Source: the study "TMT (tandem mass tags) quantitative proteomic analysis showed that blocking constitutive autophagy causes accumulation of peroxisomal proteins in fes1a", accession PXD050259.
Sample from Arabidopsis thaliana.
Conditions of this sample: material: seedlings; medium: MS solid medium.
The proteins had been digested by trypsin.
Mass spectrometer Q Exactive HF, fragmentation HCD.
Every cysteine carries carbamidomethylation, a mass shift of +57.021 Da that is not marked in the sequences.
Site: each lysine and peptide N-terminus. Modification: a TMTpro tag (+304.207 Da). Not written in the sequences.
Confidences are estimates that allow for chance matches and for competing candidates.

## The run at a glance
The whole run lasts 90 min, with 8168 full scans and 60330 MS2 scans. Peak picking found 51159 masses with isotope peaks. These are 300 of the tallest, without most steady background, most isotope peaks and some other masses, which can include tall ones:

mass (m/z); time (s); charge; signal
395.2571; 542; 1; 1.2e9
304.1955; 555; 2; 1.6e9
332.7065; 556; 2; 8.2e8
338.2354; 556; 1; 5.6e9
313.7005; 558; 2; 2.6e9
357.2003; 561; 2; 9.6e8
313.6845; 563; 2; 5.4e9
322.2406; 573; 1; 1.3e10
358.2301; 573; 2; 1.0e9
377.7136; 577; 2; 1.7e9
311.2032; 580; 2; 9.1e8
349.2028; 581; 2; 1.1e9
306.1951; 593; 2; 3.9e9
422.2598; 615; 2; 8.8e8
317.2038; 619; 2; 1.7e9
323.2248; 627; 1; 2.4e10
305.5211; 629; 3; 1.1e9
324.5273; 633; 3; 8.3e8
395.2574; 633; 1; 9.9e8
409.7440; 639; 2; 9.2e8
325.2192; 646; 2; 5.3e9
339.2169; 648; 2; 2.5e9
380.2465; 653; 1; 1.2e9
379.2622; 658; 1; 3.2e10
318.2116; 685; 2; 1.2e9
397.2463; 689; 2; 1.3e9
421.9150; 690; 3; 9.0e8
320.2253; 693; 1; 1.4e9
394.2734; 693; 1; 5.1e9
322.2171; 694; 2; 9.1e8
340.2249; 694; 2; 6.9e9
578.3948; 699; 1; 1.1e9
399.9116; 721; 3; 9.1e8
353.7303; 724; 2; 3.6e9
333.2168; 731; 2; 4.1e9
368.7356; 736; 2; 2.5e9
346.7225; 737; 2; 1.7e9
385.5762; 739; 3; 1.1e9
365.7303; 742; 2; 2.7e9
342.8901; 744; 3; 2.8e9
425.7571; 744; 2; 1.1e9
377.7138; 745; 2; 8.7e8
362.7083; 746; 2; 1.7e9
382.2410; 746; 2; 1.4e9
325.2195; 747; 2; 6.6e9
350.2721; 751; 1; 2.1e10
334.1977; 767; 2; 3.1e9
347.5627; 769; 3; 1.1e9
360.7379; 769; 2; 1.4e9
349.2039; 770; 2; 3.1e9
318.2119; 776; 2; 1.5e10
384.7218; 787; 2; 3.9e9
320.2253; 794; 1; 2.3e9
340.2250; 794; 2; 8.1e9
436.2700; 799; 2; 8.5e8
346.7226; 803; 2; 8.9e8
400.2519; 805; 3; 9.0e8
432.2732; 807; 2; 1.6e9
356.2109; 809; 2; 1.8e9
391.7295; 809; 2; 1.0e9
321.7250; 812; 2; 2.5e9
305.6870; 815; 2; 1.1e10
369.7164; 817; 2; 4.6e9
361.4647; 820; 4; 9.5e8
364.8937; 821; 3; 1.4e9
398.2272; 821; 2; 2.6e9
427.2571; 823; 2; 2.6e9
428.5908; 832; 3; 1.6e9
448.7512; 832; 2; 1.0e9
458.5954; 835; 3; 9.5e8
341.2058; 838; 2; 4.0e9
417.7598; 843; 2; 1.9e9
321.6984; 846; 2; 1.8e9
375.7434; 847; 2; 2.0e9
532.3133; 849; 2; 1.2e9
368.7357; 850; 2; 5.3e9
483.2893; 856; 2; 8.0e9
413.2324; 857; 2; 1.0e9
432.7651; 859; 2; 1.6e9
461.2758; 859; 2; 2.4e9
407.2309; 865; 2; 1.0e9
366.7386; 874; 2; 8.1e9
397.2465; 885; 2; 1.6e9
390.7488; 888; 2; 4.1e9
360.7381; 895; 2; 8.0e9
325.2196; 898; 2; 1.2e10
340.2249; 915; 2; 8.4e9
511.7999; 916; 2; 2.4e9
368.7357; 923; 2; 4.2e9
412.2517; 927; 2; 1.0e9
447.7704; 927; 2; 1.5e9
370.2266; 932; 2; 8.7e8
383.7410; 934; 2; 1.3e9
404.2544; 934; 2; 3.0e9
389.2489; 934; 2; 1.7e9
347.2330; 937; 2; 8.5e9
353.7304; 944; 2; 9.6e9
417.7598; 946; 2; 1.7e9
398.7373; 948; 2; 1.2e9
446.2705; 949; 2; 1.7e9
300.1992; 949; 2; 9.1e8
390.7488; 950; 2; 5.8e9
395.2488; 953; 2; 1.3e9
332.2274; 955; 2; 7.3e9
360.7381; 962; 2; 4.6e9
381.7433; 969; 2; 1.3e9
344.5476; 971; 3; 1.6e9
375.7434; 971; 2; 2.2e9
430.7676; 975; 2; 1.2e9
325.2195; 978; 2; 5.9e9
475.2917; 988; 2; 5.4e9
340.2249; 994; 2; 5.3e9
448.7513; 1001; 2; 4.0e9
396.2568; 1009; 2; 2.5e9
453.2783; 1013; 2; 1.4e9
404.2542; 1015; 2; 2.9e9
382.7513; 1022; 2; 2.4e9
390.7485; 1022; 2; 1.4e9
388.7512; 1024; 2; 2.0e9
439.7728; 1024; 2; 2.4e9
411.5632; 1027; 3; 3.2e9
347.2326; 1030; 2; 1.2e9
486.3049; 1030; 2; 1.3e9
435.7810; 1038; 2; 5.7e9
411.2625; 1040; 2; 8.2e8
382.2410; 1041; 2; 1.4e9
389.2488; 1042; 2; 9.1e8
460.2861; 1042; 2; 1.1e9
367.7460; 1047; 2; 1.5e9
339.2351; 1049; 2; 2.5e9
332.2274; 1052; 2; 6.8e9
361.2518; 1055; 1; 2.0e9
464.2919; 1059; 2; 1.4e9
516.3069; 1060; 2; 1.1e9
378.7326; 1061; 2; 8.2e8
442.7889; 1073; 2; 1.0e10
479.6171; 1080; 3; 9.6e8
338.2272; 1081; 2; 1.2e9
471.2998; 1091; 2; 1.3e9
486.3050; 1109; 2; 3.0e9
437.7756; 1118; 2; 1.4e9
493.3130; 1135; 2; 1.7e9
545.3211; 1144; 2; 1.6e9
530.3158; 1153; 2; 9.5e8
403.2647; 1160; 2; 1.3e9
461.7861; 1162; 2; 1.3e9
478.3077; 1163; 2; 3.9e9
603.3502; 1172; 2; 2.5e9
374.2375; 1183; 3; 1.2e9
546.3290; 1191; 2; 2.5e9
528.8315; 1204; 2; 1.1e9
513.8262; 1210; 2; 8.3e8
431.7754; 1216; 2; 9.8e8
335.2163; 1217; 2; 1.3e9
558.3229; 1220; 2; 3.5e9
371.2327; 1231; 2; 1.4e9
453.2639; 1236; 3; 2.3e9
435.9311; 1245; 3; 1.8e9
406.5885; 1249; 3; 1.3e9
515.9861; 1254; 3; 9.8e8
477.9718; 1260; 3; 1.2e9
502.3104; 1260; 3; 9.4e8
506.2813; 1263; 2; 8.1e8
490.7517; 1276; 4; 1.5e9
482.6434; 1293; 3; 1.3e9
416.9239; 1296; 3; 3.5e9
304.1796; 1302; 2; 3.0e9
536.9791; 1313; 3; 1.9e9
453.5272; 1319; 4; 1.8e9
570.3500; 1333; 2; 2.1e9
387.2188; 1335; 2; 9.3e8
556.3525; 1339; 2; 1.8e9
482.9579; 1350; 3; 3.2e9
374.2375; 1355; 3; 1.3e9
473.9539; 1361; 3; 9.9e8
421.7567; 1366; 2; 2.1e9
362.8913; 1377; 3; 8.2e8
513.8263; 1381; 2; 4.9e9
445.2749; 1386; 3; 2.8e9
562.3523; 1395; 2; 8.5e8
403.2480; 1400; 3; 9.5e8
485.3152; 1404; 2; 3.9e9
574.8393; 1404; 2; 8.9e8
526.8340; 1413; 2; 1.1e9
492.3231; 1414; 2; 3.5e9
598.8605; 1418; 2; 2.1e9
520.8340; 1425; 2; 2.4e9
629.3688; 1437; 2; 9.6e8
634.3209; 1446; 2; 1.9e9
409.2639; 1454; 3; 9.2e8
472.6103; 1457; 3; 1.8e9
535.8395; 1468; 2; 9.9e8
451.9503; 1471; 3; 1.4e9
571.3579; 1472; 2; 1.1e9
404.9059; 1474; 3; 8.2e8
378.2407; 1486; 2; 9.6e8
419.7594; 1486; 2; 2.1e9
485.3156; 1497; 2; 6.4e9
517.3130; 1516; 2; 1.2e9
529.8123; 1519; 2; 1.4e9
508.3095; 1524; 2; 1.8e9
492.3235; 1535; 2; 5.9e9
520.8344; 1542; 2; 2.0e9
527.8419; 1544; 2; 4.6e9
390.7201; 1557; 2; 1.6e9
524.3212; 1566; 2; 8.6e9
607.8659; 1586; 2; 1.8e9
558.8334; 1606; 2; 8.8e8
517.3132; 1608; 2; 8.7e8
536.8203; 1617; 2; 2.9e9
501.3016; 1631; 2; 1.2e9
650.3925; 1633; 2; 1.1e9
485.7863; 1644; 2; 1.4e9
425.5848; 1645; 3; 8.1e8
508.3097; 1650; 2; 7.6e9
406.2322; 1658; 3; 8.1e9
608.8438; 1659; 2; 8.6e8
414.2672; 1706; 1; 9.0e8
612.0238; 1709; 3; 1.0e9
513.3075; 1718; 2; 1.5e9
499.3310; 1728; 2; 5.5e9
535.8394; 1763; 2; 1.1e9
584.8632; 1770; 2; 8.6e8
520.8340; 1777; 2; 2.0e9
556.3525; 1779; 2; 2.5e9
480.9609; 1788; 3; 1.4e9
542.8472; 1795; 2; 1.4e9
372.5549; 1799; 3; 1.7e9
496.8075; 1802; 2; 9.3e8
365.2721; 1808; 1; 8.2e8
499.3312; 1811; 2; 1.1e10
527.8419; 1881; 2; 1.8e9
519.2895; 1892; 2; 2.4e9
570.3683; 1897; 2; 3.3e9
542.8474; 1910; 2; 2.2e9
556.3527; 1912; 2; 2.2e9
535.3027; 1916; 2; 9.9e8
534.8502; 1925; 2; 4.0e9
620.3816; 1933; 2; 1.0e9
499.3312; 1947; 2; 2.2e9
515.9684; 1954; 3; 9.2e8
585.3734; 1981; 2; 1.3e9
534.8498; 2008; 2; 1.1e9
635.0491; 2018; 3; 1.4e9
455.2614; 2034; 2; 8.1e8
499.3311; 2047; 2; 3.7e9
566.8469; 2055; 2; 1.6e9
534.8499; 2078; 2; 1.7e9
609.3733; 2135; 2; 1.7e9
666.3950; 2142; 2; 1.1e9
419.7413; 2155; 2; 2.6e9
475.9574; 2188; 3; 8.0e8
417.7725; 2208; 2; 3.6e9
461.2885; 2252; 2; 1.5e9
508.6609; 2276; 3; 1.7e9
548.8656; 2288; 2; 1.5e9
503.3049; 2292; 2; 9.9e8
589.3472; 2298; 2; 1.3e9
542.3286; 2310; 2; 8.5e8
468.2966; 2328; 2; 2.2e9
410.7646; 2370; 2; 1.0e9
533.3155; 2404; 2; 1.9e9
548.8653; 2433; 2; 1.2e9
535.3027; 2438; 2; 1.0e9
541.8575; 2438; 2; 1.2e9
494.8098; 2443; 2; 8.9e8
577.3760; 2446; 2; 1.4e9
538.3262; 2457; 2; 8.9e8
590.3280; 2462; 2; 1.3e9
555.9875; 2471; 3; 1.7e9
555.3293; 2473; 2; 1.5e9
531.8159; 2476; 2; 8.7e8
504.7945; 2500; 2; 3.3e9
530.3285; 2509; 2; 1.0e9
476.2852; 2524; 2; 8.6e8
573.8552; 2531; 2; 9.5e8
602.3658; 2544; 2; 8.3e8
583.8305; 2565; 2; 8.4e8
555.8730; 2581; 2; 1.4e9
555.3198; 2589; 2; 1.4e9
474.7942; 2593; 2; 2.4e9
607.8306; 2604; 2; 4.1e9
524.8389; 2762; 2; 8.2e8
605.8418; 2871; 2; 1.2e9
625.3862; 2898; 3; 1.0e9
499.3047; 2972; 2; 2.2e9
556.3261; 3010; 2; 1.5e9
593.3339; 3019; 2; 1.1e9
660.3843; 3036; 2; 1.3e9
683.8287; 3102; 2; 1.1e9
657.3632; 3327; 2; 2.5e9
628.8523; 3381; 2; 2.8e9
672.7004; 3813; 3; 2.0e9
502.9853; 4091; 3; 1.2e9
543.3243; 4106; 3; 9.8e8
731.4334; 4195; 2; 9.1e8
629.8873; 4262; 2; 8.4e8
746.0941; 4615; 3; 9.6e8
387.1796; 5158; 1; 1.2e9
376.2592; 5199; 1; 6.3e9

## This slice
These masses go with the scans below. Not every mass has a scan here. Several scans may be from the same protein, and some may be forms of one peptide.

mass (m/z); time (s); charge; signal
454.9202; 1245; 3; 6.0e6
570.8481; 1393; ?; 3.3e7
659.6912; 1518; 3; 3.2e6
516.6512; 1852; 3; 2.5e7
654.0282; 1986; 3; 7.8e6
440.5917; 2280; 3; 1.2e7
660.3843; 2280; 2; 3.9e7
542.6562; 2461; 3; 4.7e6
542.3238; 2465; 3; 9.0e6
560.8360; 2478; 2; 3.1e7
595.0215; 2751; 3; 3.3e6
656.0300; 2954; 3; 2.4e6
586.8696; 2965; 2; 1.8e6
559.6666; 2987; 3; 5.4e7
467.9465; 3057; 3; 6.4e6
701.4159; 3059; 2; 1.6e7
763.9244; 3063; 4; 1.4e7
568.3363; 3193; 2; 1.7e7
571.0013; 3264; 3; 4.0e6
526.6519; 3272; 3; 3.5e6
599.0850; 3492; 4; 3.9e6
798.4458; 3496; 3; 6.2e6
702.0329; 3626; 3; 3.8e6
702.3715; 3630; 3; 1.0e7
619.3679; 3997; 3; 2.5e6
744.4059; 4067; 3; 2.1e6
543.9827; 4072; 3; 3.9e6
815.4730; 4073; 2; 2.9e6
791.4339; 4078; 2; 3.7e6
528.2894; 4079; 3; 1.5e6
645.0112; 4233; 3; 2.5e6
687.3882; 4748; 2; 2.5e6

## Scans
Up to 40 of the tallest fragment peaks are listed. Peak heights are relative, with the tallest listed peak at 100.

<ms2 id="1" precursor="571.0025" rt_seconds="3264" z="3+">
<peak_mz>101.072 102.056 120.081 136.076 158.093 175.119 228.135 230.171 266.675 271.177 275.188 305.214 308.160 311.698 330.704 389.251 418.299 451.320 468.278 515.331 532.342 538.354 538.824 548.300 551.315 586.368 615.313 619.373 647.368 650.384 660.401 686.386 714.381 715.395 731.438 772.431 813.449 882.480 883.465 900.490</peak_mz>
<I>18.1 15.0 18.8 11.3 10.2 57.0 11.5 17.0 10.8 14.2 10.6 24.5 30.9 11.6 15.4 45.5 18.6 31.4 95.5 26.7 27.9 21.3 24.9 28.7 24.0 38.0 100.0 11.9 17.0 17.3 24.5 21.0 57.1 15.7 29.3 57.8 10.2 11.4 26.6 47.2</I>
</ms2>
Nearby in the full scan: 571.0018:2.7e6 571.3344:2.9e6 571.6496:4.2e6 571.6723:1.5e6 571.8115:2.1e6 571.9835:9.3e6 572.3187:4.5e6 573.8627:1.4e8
Best match: LNQALEAESK
Probability: 90%
Fragment matches: y_1 (451.320) | b_4 (731.438) | b_2 (532.342) | b_3 (660.401) | cleaved tag (305.214) | y_2 (538.354) | b_1 (418.299) | Q immonium (101.072) | E immonium (102.056)
Further peaks fit a co-eluting peptide: YM(ox)VVQGEAGAVIR (3+, m/z 571.65): y_1 (175.119) | y_5 (515.331) | y_6 (586.368) | b_2 (615.313) | b_3 (714.381) | y_8 (772.431) | b_4 (813.449) | y_9 (900.490)

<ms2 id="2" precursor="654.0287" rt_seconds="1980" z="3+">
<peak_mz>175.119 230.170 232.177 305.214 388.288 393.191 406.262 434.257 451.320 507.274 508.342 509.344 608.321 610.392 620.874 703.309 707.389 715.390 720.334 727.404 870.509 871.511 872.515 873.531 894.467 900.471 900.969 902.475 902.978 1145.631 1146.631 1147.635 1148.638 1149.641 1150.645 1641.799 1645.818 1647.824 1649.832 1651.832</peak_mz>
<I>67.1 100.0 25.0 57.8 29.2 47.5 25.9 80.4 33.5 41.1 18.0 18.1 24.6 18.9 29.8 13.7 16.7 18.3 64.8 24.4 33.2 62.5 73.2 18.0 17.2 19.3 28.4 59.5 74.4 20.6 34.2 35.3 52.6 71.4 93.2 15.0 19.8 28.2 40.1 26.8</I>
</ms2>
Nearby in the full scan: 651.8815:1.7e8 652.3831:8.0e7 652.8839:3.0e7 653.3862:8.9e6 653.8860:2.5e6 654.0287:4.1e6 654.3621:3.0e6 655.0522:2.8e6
Best match: SDTVTKPTESMR
Probability: 99%
Fragment matches: y_1 (175.119) | y_6 (720.334) | cleaved tag (305.214) | y_3 (393.191) | b_2 (507.274) | b_6 2+ (620.874) | b_3 (608.321) | y_10 2+ (727.404) | b_4 (707.389) | y_6-NH3 (703.309)

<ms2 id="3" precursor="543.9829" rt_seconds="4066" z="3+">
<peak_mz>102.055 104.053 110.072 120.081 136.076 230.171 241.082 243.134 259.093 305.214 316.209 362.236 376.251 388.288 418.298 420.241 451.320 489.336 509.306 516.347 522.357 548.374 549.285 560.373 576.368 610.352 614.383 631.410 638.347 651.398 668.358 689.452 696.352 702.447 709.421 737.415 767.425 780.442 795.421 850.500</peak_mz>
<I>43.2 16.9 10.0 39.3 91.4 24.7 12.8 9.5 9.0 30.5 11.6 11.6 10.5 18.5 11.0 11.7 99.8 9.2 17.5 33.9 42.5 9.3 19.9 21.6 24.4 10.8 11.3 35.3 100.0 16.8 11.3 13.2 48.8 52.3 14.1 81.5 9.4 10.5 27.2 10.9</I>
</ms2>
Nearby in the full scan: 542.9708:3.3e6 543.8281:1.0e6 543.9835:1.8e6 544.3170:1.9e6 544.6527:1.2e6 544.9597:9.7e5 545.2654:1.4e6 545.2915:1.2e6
Best match: GFEVIEEAK
Probability: 99%
Fragment matches: b_3 (638.347) | y_1 (451.320) | b_4 (737.415) | E immonium (102.055) | y_2 (522.357) | F immonium (120.081) | cleaved tag (305.214) | b_2 (509.306) | y_3 (651.398) | a_4 (709.421) | EE-H2O internal (241.082) | b_1 (362.236) | b_5 (850.500) | a_3 (610.352) | y_4 (780.442) | IE internal (243.134) | EE internal (259.093)

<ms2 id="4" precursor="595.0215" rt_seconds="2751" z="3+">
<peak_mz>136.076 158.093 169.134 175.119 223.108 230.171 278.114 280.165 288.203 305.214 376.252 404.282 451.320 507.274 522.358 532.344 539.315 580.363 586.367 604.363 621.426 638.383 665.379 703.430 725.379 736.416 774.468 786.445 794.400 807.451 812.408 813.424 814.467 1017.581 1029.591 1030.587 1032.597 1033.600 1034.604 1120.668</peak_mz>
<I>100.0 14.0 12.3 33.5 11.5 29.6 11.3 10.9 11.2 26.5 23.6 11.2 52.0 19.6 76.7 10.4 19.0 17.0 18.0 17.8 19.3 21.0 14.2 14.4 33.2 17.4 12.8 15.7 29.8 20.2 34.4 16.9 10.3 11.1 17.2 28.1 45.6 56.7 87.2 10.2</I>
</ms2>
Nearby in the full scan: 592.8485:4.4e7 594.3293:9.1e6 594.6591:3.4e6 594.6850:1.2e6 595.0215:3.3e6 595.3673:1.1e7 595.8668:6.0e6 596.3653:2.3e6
Best match: SSSVAAPVTVEK
Probability: 90%
Fragment matches: y_1 (451.320) | cleaved tag (305.214) | b_6 (807.451) | b_5 (736.416) | y_2 (580.363) | b_4 (665.379)
Further peaks fit a co-eluting peptide: VAEVAQIR (2+, m/z 595.36): y_1 (175.119) | y_2 (288.203) | y_5 (586.367) | b_3 (604.363) | b_4 (703.430) | b_5 (774.468) | y_7 (786.445)

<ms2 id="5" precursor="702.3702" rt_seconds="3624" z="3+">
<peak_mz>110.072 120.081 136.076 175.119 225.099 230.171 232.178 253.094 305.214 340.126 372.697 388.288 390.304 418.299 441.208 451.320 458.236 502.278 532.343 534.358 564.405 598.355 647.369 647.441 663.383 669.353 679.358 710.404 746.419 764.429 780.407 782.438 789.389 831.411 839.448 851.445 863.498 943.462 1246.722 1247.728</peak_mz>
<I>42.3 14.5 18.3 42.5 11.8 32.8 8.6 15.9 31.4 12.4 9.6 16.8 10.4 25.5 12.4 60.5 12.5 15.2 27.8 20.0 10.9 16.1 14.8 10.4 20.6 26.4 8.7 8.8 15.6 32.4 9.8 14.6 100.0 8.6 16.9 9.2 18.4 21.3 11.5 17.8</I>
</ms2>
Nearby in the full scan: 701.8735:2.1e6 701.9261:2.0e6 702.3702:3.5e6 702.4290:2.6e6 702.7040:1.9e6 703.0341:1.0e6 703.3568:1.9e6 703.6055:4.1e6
Best match: GLGMTVISHDPYAPADR with an M+1 precursor
Probability: 90%
Fragment matches: y_7 (789.389) | y_1 (175.119) | H immonium (110.072) | b_5 (764.429) | cleaved tag (305.214) | b_3 (532.343) | b_4 (663.383) | b_6 (863.498) | Y immonium (136.076) | HD internal (253.094) | b_5-H2O (746.419) | y_4 (458.236) | SHD internal (340.126) | y_4-NH3 (441.208) | SH internal (225.099)

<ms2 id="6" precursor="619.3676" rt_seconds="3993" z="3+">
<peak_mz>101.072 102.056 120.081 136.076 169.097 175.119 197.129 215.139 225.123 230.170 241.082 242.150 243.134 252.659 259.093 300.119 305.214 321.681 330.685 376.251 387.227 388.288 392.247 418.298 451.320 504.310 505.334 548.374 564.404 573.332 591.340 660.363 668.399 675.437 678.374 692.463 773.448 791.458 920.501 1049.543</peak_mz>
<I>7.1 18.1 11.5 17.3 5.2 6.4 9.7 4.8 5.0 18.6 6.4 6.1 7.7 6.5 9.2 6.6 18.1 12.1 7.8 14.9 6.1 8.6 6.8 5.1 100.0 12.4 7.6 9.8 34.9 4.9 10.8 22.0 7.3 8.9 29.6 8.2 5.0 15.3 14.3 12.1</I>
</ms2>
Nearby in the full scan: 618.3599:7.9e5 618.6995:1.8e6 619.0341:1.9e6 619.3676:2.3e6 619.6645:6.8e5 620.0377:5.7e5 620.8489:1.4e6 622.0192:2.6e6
Best match: AQSSLEELQLK with an M+2 precursor
Probability: 99%
Fragment matches: y_1 (451.320) | y_2 (564.404) | b_4 (678.374) | b_4-H2O (660.363) | E immonium (102.056) | cleaved tag (305.214) | b_5 (791.458) | b_1 (376.251) | b_6 (920.501) | b_2 (504.310) | b_7 (1049.543) | b_3 (591.340) | EE internal (259.093) | y_3-NH3 (675.437) | y_3 (692.463) | LE internal (243.134) | Q immonium (101.072) | EE-H2O internal (241.082) | LQ internal (242.150) | b_5-H2O (773.448) | LE-H2O internal (225.123) | b_3-H2O (573.332) | LE-CO internal (215.139)

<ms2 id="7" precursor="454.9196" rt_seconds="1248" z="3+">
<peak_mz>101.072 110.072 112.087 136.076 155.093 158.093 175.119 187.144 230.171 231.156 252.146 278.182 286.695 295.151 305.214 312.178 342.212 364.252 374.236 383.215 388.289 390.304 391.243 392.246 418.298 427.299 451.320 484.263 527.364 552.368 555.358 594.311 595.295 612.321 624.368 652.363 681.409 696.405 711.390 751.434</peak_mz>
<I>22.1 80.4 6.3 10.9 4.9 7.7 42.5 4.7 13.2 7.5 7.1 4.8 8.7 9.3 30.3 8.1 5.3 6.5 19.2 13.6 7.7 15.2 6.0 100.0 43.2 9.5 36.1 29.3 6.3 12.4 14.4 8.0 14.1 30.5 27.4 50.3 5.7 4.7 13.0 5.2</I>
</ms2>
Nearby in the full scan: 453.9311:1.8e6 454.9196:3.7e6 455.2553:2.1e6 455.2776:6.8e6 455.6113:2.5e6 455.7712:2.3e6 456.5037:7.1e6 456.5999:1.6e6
Best match: SPYVQTAHR
Probability: 99%
Fragment matches: b_1 (392.246) | H immonium (110.072) | b_3 (652.363) | y_1 (175.119) | y_5 (612.321) | cleaved tag (305.214) | y_4 (484.263) | a_3 (624.368) | Q immonium (101.072) | y_5-NH3 (595.295) | y_3 (383.215) | y_6 (711.390) | Y immonium (136.076) | y_2-NH3 (295.151) | y_2 (312.178) | y_5-H2O (594.311) | y_1-NH3 (158.093) | a_1 (364.252) | R-NH3 immonium (112.087) | b_4 (751.434)

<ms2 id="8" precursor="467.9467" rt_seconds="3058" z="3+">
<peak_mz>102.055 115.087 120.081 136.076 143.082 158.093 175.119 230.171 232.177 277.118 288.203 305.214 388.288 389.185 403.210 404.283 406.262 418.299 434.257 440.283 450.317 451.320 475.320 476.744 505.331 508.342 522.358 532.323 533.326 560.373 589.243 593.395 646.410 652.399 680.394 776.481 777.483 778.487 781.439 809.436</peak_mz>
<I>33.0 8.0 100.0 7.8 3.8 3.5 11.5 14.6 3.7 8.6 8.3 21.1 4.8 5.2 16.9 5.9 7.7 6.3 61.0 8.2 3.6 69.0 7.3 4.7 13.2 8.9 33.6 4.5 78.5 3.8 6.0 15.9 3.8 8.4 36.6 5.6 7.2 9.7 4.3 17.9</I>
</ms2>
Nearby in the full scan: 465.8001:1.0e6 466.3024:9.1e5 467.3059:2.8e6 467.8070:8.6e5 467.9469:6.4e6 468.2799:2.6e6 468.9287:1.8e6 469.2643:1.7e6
Best match: EVFEAAK
Probability: 99%
Fragment matches: F immonium (120.081) | b_2 (533.326) | y_1 (451.320) | b_1 (434.257) | b_3 (680.394) | y_2 (522.358) | E immonium (102.055) | cleaved tag (305.214) | b_4 (809.436) | y_3 (593.395) | a_2 (505.331) | FE internal (277.118) | a_3 (652.399) | AA-CO internal (115.087) | a_1 (406.262) | a_4 (781.439) | AA internal (143.082)

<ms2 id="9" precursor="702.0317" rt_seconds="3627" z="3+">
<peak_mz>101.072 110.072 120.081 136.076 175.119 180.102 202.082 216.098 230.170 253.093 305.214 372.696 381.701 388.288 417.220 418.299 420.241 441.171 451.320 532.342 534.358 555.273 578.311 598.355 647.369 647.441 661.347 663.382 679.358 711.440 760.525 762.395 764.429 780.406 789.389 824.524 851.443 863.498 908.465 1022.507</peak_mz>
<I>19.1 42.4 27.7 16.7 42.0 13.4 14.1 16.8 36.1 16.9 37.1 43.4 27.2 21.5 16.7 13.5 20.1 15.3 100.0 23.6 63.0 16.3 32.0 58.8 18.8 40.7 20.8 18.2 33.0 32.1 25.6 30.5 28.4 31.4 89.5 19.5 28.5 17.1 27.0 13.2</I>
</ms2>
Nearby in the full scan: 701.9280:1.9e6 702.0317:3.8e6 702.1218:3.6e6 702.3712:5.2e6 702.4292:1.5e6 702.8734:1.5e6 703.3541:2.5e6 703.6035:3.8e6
Best match: GLGMTVISHDPYAPADR
Probability: 90%
Fragment matches: y_7 (789.389) | H immonium (110.072) | y_1 (175.119) | cleaved tag (305.214) | b_5 (764.429) | b_3 (532.342) | b_4 (663.382) | b_6 (863.498) | Y immonium (136.076)

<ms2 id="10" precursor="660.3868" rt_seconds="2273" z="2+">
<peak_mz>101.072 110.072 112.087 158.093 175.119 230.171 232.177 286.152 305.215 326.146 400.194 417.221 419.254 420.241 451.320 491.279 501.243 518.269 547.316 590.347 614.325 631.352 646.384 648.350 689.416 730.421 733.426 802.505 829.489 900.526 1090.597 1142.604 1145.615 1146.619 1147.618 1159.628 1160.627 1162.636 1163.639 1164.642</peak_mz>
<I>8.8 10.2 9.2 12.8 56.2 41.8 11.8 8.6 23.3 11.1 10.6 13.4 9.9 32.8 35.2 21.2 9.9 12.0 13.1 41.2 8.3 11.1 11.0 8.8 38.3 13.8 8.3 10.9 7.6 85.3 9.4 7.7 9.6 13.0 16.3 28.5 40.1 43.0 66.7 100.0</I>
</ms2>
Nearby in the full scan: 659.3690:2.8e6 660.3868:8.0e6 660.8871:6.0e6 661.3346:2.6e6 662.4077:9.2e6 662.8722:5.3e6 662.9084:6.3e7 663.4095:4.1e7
Best match: DAVVLTGGQR
Probability: 99%
Fragment matches: y_9 (900.526) | y_1 (175.119) | b_3 (590.347) | b_4 (689.416) | b_1 (420.241) | cleaved tag (305.215) | b_2 (491.279) | y_7 (730.421) | y_4 (417.221) | y_1-NH3 (158.093) | y_5 (518.269) | y_6 (631.352) | b_5 (802.505) | y_4-NH3 (400.194) | y_5-NH3 (501.243) | R-NH3 immonium (112.087) | Q immonium (101.072) | y_2-NH3 (286.152) | y_6-NH3 (614.325) | y_8 (829.489)

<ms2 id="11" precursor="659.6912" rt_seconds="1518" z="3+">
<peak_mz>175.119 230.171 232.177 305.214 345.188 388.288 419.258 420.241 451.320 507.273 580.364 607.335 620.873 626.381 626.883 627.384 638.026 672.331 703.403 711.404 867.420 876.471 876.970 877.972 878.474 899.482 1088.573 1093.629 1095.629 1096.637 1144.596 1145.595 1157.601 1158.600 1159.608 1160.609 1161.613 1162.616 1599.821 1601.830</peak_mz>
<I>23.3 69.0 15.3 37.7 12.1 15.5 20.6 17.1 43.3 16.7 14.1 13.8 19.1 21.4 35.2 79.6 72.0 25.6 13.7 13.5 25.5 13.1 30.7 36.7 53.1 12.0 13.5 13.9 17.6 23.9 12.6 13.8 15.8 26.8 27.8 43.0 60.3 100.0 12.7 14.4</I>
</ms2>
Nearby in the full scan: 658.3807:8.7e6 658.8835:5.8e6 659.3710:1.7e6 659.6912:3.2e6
Best match: SDTVTKPTESM(ox)R with an M+1 precursor
Probability: 40%
Fragment matches: precursor-CH4SO 3+ (638.026) | cleaved tag (305.214) | y_6-CH4SO (672.331) | y_1 (175.119) | b_6 2+ (620.873) | b_2 (507.273) | b_8-NH3 2+ (711.404) | y_3-CH4SO (345.188)

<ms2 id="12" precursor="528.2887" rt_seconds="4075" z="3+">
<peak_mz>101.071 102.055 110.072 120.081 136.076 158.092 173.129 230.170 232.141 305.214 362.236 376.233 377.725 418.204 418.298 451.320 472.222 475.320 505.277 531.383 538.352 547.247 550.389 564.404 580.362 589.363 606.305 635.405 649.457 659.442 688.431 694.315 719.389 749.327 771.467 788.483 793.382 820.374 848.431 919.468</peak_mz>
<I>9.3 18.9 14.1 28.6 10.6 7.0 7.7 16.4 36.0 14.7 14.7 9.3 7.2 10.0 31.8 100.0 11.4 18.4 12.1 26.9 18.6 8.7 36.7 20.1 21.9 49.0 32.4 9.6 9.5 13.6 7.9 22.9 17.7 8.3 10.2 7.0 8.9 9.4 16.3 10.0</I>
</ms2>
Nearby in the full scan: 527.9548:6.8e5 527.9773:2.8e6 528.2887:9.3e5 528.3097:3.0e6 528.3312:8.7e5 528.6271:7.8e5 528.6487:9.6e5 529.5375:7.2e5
Best match: GLNVTVFEADGR with an M+1 precursor
Probability: 99%
Fragment matches: b_3 (589.363) | y_2 (232.141) | F immonium (120.081) | y_6 (694.315) | E immonium (102.055) | b_2 (475.320) | cleaved tag (305.214) | b_1 (362.236) | b_5-H2O (771.467) | y_4 (418.204) | y_7 (793.382) | y_5 (547.247) | b_4 (688.431) | y_1-NH3 (158.092)

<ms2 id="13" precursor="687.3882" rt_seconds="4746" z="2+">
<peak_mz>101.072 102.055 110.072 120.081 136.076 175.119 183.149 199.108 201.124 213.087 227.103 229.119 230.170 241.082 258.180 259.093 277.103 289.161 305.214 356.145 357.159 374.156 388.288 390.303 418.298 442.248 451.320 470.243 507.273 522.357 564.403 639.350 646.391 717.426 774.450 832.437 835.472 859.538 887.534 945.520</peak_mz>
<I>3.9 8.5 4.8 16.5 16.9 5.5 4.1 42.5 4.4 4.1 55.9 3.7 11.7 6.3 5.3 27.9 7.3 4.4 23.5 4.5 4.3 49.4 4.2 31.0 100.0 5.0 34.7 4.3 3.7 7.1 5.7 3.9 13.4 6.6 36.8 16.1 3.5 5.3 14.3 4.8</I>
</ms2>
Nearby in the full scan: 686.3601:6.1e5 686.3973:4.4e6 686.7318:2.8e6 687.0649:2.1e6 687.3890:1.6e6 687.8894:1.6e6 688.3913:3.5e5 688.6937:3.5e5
Best match: IPMAGLLPEE
Probability: 99%
Fragment matches: b_1 (418.298) | PE internal (227.103) | y_3 (374.156) | PE-CO internal (199.108) | b_5 (774.450) | a_1 (390.303) | y_2-H2O (259.093) | cleaved tag (305.214) | b_6 (887.534) | b_3 (646.391) | E immonium (102.055) | y_2 (277.103) | b_4 (717.426) | a_6 (859.538) | y_3-H2O (356.145) | PMAGL internal (470.243) | PMAG internal (357.159)

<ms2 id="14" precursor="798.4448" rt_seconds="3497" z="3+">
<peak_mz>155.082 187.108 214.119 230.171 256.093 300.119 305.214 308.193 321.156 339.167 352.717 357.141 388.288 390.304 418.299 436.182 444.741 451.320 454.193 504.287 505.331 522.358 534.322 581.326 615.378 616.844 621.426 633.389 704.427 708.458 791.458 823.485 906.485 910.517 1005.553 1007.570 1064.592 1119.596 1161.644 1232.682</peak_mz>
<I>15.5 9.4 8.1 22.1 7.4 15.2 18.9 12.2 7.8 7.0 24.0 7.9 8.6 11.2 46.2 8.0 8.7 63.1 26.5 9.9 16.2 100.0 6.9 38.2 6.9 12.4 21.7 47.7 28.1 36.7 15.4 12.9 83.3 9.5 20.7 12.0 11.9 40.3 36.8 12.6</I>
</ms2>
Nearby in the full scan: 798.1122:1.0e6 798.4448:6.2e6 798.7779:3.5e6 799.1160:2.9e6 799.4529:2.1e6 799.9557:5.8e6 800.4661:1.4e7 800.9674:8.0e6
Best match: ISQASDVNLPGPSDSVAK
Probability: 99%
Fragment matches: y_2 (522.358) | b_6 (906.485) | y_1 (451.320) | b_3 (633.389) | b_1 (418.299) | b_8 (1119.596) | y_9 2+ (581.326) | y_9 (1161.644) | y_4 (708.458) | b_4 (704.427) | PGPSD internal (454.193) | y_3 (621.426) | b_7 (1005.553) | cleaved tag (305.214) | b_2 (505.331) | PG internal (155.082) | b_5 (791.458) | PSD internal (300.119) | y_5 (823.485) | b_9 (1232.682) | y_7 (1007.570) | y_8 (1064.592) | a_1 (390.304) | y_7 2+ (504.287) | y_6 (910.517) | SV internal (187.108) | VN internal (214.119) | GPSD internal (357.141) | PGPS internal (339.167) | b_3-H2O (615.378)

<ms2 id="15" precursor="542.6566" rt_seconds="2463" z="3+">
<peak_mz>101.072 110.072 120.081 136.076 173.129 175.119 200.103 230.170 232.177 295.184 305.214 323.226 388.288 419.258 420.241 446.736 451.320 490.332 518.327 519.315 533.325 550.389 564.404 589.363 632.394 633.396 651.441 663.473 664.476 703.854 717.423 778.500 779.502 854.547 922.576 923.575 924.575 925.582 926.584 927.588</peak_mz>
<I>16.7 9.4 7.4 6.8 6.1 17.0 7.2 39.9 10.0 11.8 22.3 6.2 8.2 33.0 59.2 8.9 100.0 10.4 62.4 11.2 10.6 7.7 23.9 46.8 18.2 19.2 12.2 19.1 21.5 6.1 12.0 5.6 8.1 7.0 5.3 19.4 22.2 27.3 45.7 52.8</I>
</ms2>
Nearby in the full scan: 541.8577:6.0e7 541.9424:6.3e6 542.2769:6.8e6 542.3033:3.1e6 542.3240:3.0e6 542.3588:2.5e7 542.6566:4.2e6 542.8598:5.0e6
Best match: NVAQADASIK with an M+1 precursor
Probability: 99%
Fragment matches: y_1 (451.320) | b_2 (518.327) | b_3 (589.363) | b_1 (419.258) | y_2 (564.404) | cleaved tag (305.214) | Q immonium (101.072) | y_3 (651.441) | b_4 (717.423) | a_2 (490.332)

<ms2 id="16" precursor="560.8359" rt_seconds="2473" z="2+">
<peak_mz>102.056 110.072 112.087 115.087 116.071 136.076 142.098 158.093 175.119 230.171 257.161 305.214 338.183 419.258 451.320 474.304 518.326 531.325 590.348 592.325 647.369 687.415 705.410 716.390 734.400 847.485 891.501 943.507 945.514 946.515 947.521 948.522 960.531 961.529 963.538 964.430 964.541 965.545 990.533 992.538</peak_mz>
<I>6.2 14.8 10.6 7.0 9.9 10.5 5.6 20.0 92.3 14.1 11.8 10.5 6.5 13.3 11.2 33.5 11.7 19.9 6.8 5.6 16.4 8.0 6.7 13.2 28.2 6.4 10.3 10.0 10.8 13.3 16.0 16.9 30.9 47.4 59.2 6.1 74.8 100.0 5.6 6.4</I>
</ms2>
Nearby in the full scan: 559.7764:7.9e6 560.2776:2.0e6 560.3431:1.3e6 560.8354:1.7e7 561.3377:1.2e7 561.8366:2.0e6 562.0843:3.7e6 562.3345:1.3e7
Best match: NVESIVR
Probability: 90%
Fragment matches: y_1 (175.119) | y_4 (474.304) | b_4 (734.400) | y_1-NH3 (158.093) | b_3 (647.369) | b_1 (419.258) | b_4-H2O (716.390) | y_2-NH3 (257.161) | b_2 (518.326) | R-NH3 immonium (112.087) | cleaved tag (305.214) | b_5 (847.485) | E immonium (102.056)

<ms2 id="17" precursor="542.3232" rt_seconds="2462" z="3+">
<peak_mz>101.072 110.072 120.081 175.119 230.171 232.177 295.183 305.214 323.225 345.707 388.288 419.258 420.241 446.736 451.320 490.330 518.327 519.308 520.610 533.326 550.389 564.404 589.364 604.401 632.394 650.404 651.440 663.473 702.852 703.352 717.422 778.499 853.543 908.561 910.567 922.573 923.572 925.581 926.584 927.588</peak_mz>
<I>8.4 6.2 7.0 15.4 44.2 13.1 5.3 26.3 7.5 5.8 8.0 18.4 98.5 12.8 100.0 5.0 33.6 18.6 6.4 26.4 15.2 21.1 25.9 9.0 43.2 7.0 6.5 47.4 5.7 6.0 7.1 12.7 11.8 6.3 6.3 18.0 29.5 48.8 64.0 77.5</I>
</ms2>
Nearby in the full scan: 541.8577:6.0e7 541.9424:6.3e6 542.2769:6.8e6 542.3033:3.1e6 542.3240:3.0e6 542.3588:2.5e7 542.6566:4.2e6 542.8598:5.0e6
Best match: NVAQADASIK
Probability: 99%
Fragment matches: y_1 (451.320) | b_2 (518.327) | cleaved tag (305.214) | b_3 (589.364) | y_2 (564.404) | b_1 (419.258) | Q immonium (101.072) | b_4 (717.422) | y_3 (651.440) | a_2 (490.330)

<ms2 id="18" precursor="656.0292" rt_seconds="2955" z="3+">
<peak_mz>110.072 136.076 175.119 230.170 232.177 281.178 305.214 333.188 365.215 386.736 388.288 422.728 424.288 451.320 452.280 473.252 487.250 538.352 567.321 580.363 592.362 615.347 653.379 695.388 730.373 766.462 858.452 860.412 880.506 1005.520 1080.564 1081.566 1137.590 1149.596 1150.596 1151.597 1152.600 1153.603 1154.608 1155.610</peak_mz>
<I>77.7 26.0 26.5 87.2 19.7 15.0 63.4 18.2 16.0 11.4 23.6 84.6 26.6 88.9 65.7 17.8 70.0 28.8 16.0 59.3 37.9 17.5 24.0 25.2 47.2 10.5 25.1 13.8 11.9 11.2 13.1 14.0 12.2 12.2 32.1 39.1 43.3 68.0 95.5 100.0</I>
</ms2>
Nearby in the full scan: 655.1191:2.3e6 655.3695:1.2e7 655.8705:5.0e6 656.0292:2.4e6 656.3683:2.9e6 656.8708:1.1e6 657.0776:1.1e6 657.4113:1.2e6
Best match: SLSHDEINLDSK
Probability: 99%
Fragment matches: y_1 (451.320) | b_5 2+ (422.728) | H immonium (110.072) | b_6 2+ (487.250) | cleaved tag (305.214) | b_3 (592.362) | y_2 (538.352) | y_3 (653.379) | b_4 2+ (365.215) | y_5 (880.506) | y_4 (766.462)

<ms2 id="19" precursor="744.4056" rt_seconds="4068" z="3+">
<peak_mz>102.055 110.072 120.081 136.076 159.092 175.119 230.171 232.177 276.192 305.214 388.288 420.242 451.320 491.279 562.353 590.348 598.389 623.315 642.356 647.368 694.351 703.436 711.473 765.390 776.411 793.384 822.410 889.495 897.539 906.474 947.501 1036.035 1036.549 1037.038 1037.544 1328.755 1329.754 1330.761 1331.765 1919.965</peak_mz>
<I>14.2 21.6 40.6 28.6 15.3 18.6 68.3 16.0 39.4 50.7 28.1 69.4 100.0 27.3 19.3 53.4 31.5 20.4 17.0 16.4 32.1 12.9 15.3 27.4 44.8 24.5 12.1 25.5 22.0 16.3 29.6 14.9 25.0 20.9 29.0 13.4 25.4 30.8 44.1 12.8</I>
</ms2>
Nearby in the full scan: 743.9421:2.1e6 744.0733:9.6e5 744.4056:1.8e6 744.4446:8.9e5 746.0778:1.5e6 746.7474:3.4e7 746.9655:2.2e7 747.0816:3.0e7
Best match: DGILEDFATQGGDRK with an M+1 precursor
Probability: 80%
Fragment matches: y_1 (451.320) | b_1 (420.242) | b_3 (590.348) | cleaved tag (305.214) | F immonium (120.081) | b_6 (947.501) | a_3 (562.353) | y_9 2+ (642.356) | E immonium (102.055) | b_4 (703.436)

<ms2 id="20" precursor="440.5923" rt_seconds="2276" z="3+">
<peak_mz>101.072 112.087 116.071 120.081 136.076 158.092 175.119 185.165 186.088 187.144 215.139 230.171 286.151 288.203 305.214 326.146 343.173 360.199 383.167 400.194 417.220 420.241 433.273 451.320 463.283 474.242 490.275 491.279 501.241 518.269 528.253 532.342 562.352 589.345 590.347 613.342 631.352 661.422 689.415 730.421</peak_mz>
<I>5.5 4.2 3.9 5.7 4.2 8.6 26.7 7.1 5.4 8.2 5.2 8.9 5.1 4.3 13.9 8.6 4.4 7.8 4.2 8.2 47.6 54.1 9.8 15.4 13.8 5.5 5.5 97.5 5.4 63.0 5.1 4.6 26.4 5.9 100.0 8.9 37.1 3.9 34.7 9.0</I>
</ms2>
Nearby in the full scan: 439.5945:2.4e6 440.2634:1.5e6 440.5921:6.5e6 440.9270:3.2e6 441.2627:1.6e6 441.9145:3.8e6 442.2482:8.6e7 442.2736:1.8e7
Same neutral mass as scan 10, at another charge and at about the same time. The peaks in common include scan 10's b_2, b_3, b_4, y_1, y_4, y_5, y_6 and y_7.
Best match: DAVVLTGGQR
Probability: 99%
Fragment matches: b_3 (590.347) | b_2 (491.279) | y_5 (518.269) | b_1 (420.241) | y_4 (417.220) | y_6 (631.352) | b_4 (689.415) | y_1 (175.119) | a_3 (562.352) | cleaved tag (305.214) | a_2 (463.283) | y_7 (730.421) | y_6-H2O (613.342) | y_1-NH3 (158.092) | y_4-NH3 (400.194) | LT-CO internal (187.144) | y_3 (360.199) | Q immonium (101.072) | y_5-NH3 (501.241) | GQ internal (186.088) | LT internal (215.139) | y_2-NH3 (286.151) | y_3-NH3 (343.173) | R-NH3 immonium (112.087) | a_4 (661.422)

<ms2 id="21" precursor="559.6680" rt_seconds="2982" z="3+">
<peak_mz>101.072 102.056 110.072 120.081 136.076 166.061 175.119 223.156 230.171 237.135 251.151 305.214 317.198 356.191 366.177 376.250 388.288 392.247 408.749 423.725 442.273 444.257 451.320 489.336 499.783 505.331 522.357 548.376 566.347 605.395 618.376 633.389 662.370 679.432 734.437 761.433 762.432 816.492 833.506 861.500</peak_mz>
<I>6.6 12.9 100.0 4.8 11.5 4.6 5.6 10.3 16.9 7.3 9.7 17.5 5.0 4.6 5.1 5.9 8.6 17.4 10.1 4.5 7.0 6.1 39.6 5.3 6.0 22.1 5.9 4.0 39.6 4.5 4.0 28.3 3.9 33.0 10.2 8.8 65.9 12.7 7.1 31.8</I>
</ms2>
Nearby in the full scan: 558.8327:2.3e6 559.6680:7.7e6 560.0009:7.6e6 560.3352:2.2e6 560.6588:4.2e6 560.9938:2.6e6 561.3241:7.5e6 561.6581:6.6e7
Best match: SLQEVHLDK
Probability: 99%
Fragment matches: H immonium (110.072) | b_4 (762.432) | y_1 (451.320) | y_2 (566.347) | y_3 (679.432) | b_5 (861.500) | b_3 (633.389) | b_2 (505.331) | cleaved tag (305.214) | b_1 (392.247) | E immonium (102.056) | y_4 (816.492) | HL-CO internal (223.156) | a_4 (734.437) | y_4 2+ (408.749) | HL internal (251.151) | VH internal (237.135) | a_5 (833.506) | Q immonium (101.072) | b_6 2+ (499.783) | EVH internal (366.177) | a_3 (605.395)

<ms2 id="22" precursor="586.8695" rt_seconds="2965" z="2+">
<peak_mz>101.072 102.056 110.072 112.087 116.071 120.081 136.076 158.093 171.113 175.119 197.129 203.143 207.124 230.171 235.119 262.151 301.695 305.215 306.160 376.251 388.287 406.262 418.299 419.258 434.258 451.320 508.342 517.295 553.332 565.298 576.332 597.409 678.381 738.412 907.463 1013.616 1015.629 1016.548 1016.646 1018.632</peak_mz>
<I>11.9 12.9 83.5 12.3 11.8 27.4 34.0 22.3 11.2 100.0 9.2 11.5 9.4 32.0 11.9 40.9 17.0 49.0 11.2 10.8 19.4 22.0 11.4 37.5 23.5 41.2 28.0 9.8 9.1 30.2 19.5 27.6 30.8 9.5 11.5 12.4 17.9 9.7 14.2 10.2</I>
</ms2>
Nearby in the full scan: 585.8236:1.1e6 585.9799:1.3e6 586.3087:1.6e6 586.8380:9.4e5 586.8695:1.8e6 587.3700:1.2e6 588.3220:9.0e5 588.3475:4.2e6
Best match: AAEPLLVR
Probability: 30%
Fragment matches: y_1 (175.119) | cleaved tag (305.215) | y_5 (597.409) | y_1-NH3 (158.093) | b_3 (576.332) | E immonium (102.056) | R-NH3 immonium (112.087) | b_1 (376.251)

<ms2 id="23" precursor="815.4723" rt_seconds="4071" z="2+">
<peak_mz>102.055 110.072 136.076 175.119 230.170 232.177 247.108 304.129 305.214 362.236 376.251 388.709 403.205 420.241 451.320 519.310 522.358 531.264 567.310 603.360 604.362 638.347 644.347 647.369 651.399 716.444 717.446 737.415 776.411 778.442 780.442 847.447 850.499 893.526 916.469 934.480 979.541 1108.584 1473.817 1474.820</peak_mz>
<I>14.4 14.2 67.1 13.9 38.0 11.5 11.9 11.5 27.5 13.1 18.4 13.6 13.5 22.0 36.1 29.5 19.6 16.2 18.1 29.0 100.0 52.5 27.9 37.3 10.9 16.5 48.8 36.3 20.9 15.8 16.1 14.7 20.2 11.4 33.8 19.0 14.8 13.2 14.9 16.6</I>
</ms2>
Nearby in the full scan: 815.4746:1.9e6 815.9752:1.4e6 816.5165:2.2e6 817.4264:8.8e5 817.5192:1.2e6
Same neutral mass as scan 3, in a different charge state and at about the same time. Recurring here: scan 3's b_1, b_3, b_4, b_5, y_1, y_2, y_3 and y_4.
Best match: GFEVIEEAK
Probability: 99%
Fragment matches: b_3 (638.347) | b_4 (737.415) | y_1 (451.320) | cleaved tag (305.214) | b_5 (850.499) | y_2 (522.358) | y_4 (780.442) | b_6 (979.541) | E immonium (102.055) | b_7 (1108.584) | b_1 (362.236) | y_5 (893.526) | y_3 (651.399)

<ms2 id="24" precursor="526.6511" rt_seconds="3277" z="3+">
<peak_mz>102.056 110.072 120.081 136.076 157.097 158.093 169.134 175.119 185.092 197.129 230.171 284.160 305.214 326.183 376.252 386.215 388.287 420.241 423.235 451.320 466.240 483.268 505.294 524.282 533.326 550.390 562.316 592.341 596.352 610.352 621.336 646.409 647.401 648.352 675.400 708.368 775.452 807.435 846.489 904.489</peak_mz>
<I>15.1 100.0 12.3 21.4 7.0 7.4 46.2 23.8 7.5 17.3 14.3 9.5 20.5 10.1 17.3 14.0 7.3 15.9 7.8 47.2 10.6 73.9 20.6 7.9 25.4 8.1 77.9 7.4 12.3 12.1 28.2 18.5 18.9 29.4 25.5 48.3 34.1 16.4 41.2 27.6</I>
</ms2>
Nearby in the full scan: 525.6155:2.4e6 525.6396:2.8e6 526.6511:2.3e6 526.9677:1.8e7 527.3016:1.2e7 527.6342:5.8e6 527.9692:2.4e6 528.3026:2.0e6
Best match: LDDPVSPVK
Probability: 90%
Fragment matches: y_1 (451.320) | b_3 (648.352) | b_2 (533.326) | cleaved tag (305.214) | y_2 (550.390)
Further peaks fit a co-eluting peptide: DLLEAHIPPGGR (3+, m/z 526.97): y_1 (175.119) | y_4 (386.215) | y_5 (483.268) | y_6 (596.352) | b_3 (646.409) | b_4 (775.452) | b_5 (846.489)

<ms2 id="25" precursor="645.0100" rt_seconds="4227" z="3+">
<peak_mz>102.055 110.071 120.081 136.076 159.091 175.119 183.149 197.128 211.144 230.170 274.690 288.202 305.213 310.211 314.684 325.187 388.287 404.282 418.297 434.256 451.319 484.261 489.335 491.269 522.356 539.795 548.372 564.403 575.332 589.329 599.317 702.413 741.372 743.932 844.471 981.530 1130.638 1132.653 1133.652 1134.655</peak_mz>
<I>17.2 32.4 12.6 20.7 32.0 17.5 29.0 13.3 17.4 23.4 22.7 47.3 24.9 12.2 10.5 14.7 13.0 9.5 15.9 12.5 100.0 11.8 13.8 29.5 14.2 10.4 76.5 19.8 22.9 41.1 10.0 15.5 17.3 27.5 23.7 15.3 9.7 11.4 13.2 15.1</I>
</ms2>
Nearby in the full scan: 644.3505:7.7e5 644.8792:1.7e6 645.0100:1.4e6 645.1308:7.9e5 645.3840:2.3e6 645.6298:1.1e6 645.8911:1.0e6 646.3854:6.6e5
Best match: EYSGPSWEELK
Probability: 60%
Fragment matches: y_1 (451.319) | W immonium (159.091) | cleaved tag (305.213) | Y immonium (136.076) | y_2 (564.403) | b_4 (741.372) | E immonium (102.055) | b_1 (434.256) | y_6-NH3 2+ (539.795)

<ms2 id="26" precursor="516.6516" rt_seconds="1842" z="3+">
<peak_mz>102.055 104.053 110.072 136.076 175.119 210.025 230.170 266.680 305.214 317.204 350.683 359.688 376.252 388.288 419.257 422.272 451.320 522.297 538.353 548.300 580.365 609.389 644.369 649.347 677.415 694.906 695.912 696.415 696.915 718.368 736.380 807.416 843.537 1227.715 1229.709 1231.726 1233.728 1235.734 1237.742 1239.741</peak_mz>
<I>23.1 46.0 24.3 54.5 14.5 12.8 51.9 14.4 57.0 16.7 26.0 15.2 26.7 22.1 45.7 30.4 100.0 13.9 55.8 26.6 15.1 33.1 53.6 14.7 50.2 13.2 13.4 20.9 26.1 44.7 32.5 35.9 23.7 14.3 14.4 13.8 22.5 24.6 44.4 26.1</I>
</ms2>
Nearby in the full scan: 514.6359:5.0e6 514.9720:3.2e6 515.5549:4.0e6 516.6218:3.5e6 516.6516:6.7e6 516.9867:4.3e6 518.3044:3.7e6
Best match: AREPIPEK
Probability: 99%
Fragment matches: y_1 (451.320) | cleaved tag (305.214) | b_3-NH3 (644.369) | y_3 (677.415) | b_1 (376.252) | E immonium (102.055) | y_2 (580.365) | b_2 2+ (266.680)

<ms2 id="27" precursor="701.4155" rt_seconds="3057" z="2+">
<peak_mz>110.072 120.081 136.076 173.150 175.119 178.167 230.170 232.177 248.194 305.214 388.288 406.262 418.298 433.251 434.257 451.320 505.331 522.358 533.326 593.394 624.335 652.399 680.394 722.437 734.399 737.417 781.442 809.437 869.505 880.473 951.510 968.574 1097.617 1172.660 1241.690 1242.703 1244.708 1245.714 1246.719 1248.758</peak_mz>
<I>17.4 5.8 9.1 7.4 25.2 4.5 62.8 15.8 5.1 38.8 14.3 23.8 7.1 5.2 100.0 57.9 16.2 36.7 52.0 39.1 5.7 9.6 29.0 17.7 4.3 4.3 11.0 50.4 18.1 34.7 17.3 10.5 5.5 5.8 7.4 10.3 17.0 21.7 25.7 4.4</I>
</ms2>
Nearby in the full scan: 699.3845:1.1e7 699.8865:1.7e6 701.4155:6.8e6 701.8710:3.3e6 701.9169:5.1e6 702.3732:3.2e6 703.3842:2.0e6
The same neutral mass as scan 8, in a different charge state and at about the same time. Recurring here: that scan's b_1, b_2, b_3, b_4, y_1, y_2 and y_3.
Best match: EVFEAAK
Probability: 99%
Fragment matches: b_1 (434.257) | y_1 (451.320) | b_2 (533.326) | b_4 (809.437) | y_3 (593.394) | cleaved tag (305.214) | y_2 (522.358) | b_5 (880.473) | b_3 (680.394) | a_1 (406.262) | y_5 (869.505) | y_4 (722.437) | b_6 (951.510) | a_2 (505.331) | a_4 (781.442) | y_6 (968.574) | a_3 (652.399) | F immonium (120.081)

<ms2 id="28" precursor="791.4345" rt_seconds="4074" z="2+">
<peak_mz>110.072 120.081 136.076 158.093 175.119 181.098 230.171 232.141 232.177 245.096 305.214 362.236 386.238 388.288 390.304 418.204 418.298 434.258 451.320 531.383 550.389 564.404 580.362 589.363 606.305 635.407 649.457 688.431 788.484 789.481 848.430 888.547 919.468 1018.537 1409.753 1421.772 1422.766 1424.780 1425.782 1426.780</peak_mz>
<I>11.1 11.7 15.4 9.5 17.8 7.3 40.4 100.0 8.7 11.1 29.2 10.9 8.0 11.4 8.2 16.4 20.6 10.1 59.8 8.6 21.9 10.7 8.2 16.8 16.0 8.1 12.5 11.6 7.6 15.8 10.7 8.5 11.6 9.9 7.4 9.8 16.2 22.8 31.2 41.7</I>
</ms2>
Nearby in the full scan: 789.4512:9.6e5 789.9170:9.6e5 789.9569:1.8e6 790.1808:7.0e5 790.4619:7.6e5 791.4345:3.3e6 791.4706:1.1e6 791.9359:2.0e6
Best match: GLNVTVFEADGR
Probability: 99%
Fragment matches: y_2 (232.141) | cleaved tag (305.214) | y_1 (175.119) | b_3 (589.363) | y_4 (418.204) | b_5 (789.481) | F immonium (120.081) | b_4 (688.431) | b_1 (362.236) | y_1-NH3 (158.093) | b_6 (888.547)

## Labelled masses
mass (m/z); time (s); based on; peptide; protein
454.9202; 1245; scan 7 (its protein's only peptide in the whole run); SPYVQTAHR; TUBG1 (rests on one peptide)
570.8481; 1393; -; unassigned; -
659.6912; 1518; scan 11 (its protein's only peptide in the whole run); SDTVTKPTESM(ox)R with an M+1 precursor (only a guess); THA2, if the peptide is right (rests on one peptide)
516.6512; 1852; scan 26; AREPIPEK; WAS/WASL-interacting family protein (F4HYQ1)
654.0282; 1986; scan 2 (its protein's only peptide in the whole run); SDTVTKPTESMR; THA2 (rests on one peptide)
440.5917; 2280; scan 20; DAVVLTGGQR; PER69
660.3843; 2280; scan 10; DAVVLTGGQR; PER69
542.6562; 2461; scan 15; NVAQADASIK with an M+1 precursor; PGDH2
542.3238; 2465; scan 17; NVAQADASIK; PGDH2
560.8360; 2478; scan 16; NVESIVR; PER69 (or a close relative)
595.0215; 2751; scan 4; SSSVAAPVTVEK; WAS/WASL-interacting family protein (F4HYQ1)
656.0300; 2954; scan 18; SLSHDEINLDSK; PPOX2
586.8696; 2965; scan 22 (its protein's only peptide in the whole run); AAEPLLVR (only a guess); Uncharacterized protein (A0A654EEQ3), if the peptide is right (rests on one peptide)
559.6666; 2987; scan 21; SLQEVHLDK; NSN1
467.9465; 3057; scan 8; EVFEAAK; PGDH2
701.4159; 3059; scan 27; EVFEAAK; PGDH2
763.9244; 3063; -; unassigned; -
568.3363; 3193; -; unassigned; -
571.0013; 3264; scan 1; LNQALEAESK; XI-2
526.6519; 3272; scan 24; LDDPVSPVK; NSN1
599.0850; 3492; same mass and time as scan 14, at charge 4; ISQASDVNLPGPSDSVAK; PER69
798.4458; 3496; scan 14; ISQASDVNLPGPSDSVAK; PER69
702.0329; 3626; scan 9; GLGMTVISHDPYAPADR; PGDH2
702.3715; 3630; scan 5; GLGMTVISHDPYAPADR with an M+1 precursor; PGDH2
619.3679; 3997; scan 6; AQSSLEELQLK with an M+2 precursor; XI-2
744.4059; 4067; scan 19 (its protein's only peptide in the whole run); DGILEDFATQGGDRK with an M+1 precursor (uncertain); TUBG1 (or a close relative), if the peptide is right (rests on one peptide)
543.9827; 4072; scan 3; GFEVIEEAK; PER69
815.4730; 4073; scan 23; GFEVIEEAK; PER69
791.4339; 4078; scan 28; GLNVTVFEADGR; PPOX2
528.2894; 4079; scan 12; GLNVTVFEADGR with an M+1 precursor; PPOX2
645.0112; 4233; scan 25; EYSGPSWEELK (uncertain); XI-2, if the peptide is right
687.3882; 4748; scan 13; IPMAGLLPEE; NSN1

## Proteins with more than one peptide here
- Scans 1 and 6: 2 peptides of Myosin-6 (XI-2, Q9LKB9). These scans cover residues 925-935 and 1010-1019 of its 1505 residues. Scan 25 may belong here too.
- Scans 3, 10, 14, 16, 20 and 23: 4 peptides of Peroxidase 69 (PER69, Q96511). These scans cover residues 48-54, 107-115, 138-147 and 159-176 of its 331 residues. 1 of the peptides could also come from a close relative.
- Scans 4 and 26: 2 peptides of WAS/WASL-interacting family protein (At1g55160, F4HYQ1). These scans cover residues 134-145 and 160-167 of its 213 residues.
- Scans 5, 8, 9, 15, 17 and 27: 3 peptides of D-3-phosphoglycerate dehydrogenase 2, chloroplastic (PGDH2, O04130). These scans cover residues 137-143, 196-205 and 242-258 of its 624 residues.
- Scans 12, 18 and 28: 2 peptides of Protoporphyrinogen oxidase 2, chloroplastic/mitochondrial (PPOX2, Q8S9J1). These scans cover residues 39-50 and 256-267 of its 508 residues.
- Scans 13, 21 and 24: 3 peptides of Guanine nucleotide-binding protein-like NSN1 (NSN1, Q9M8Z5). These scans cover residues 290-298, 331-339 and 573-582 of its 582 residues.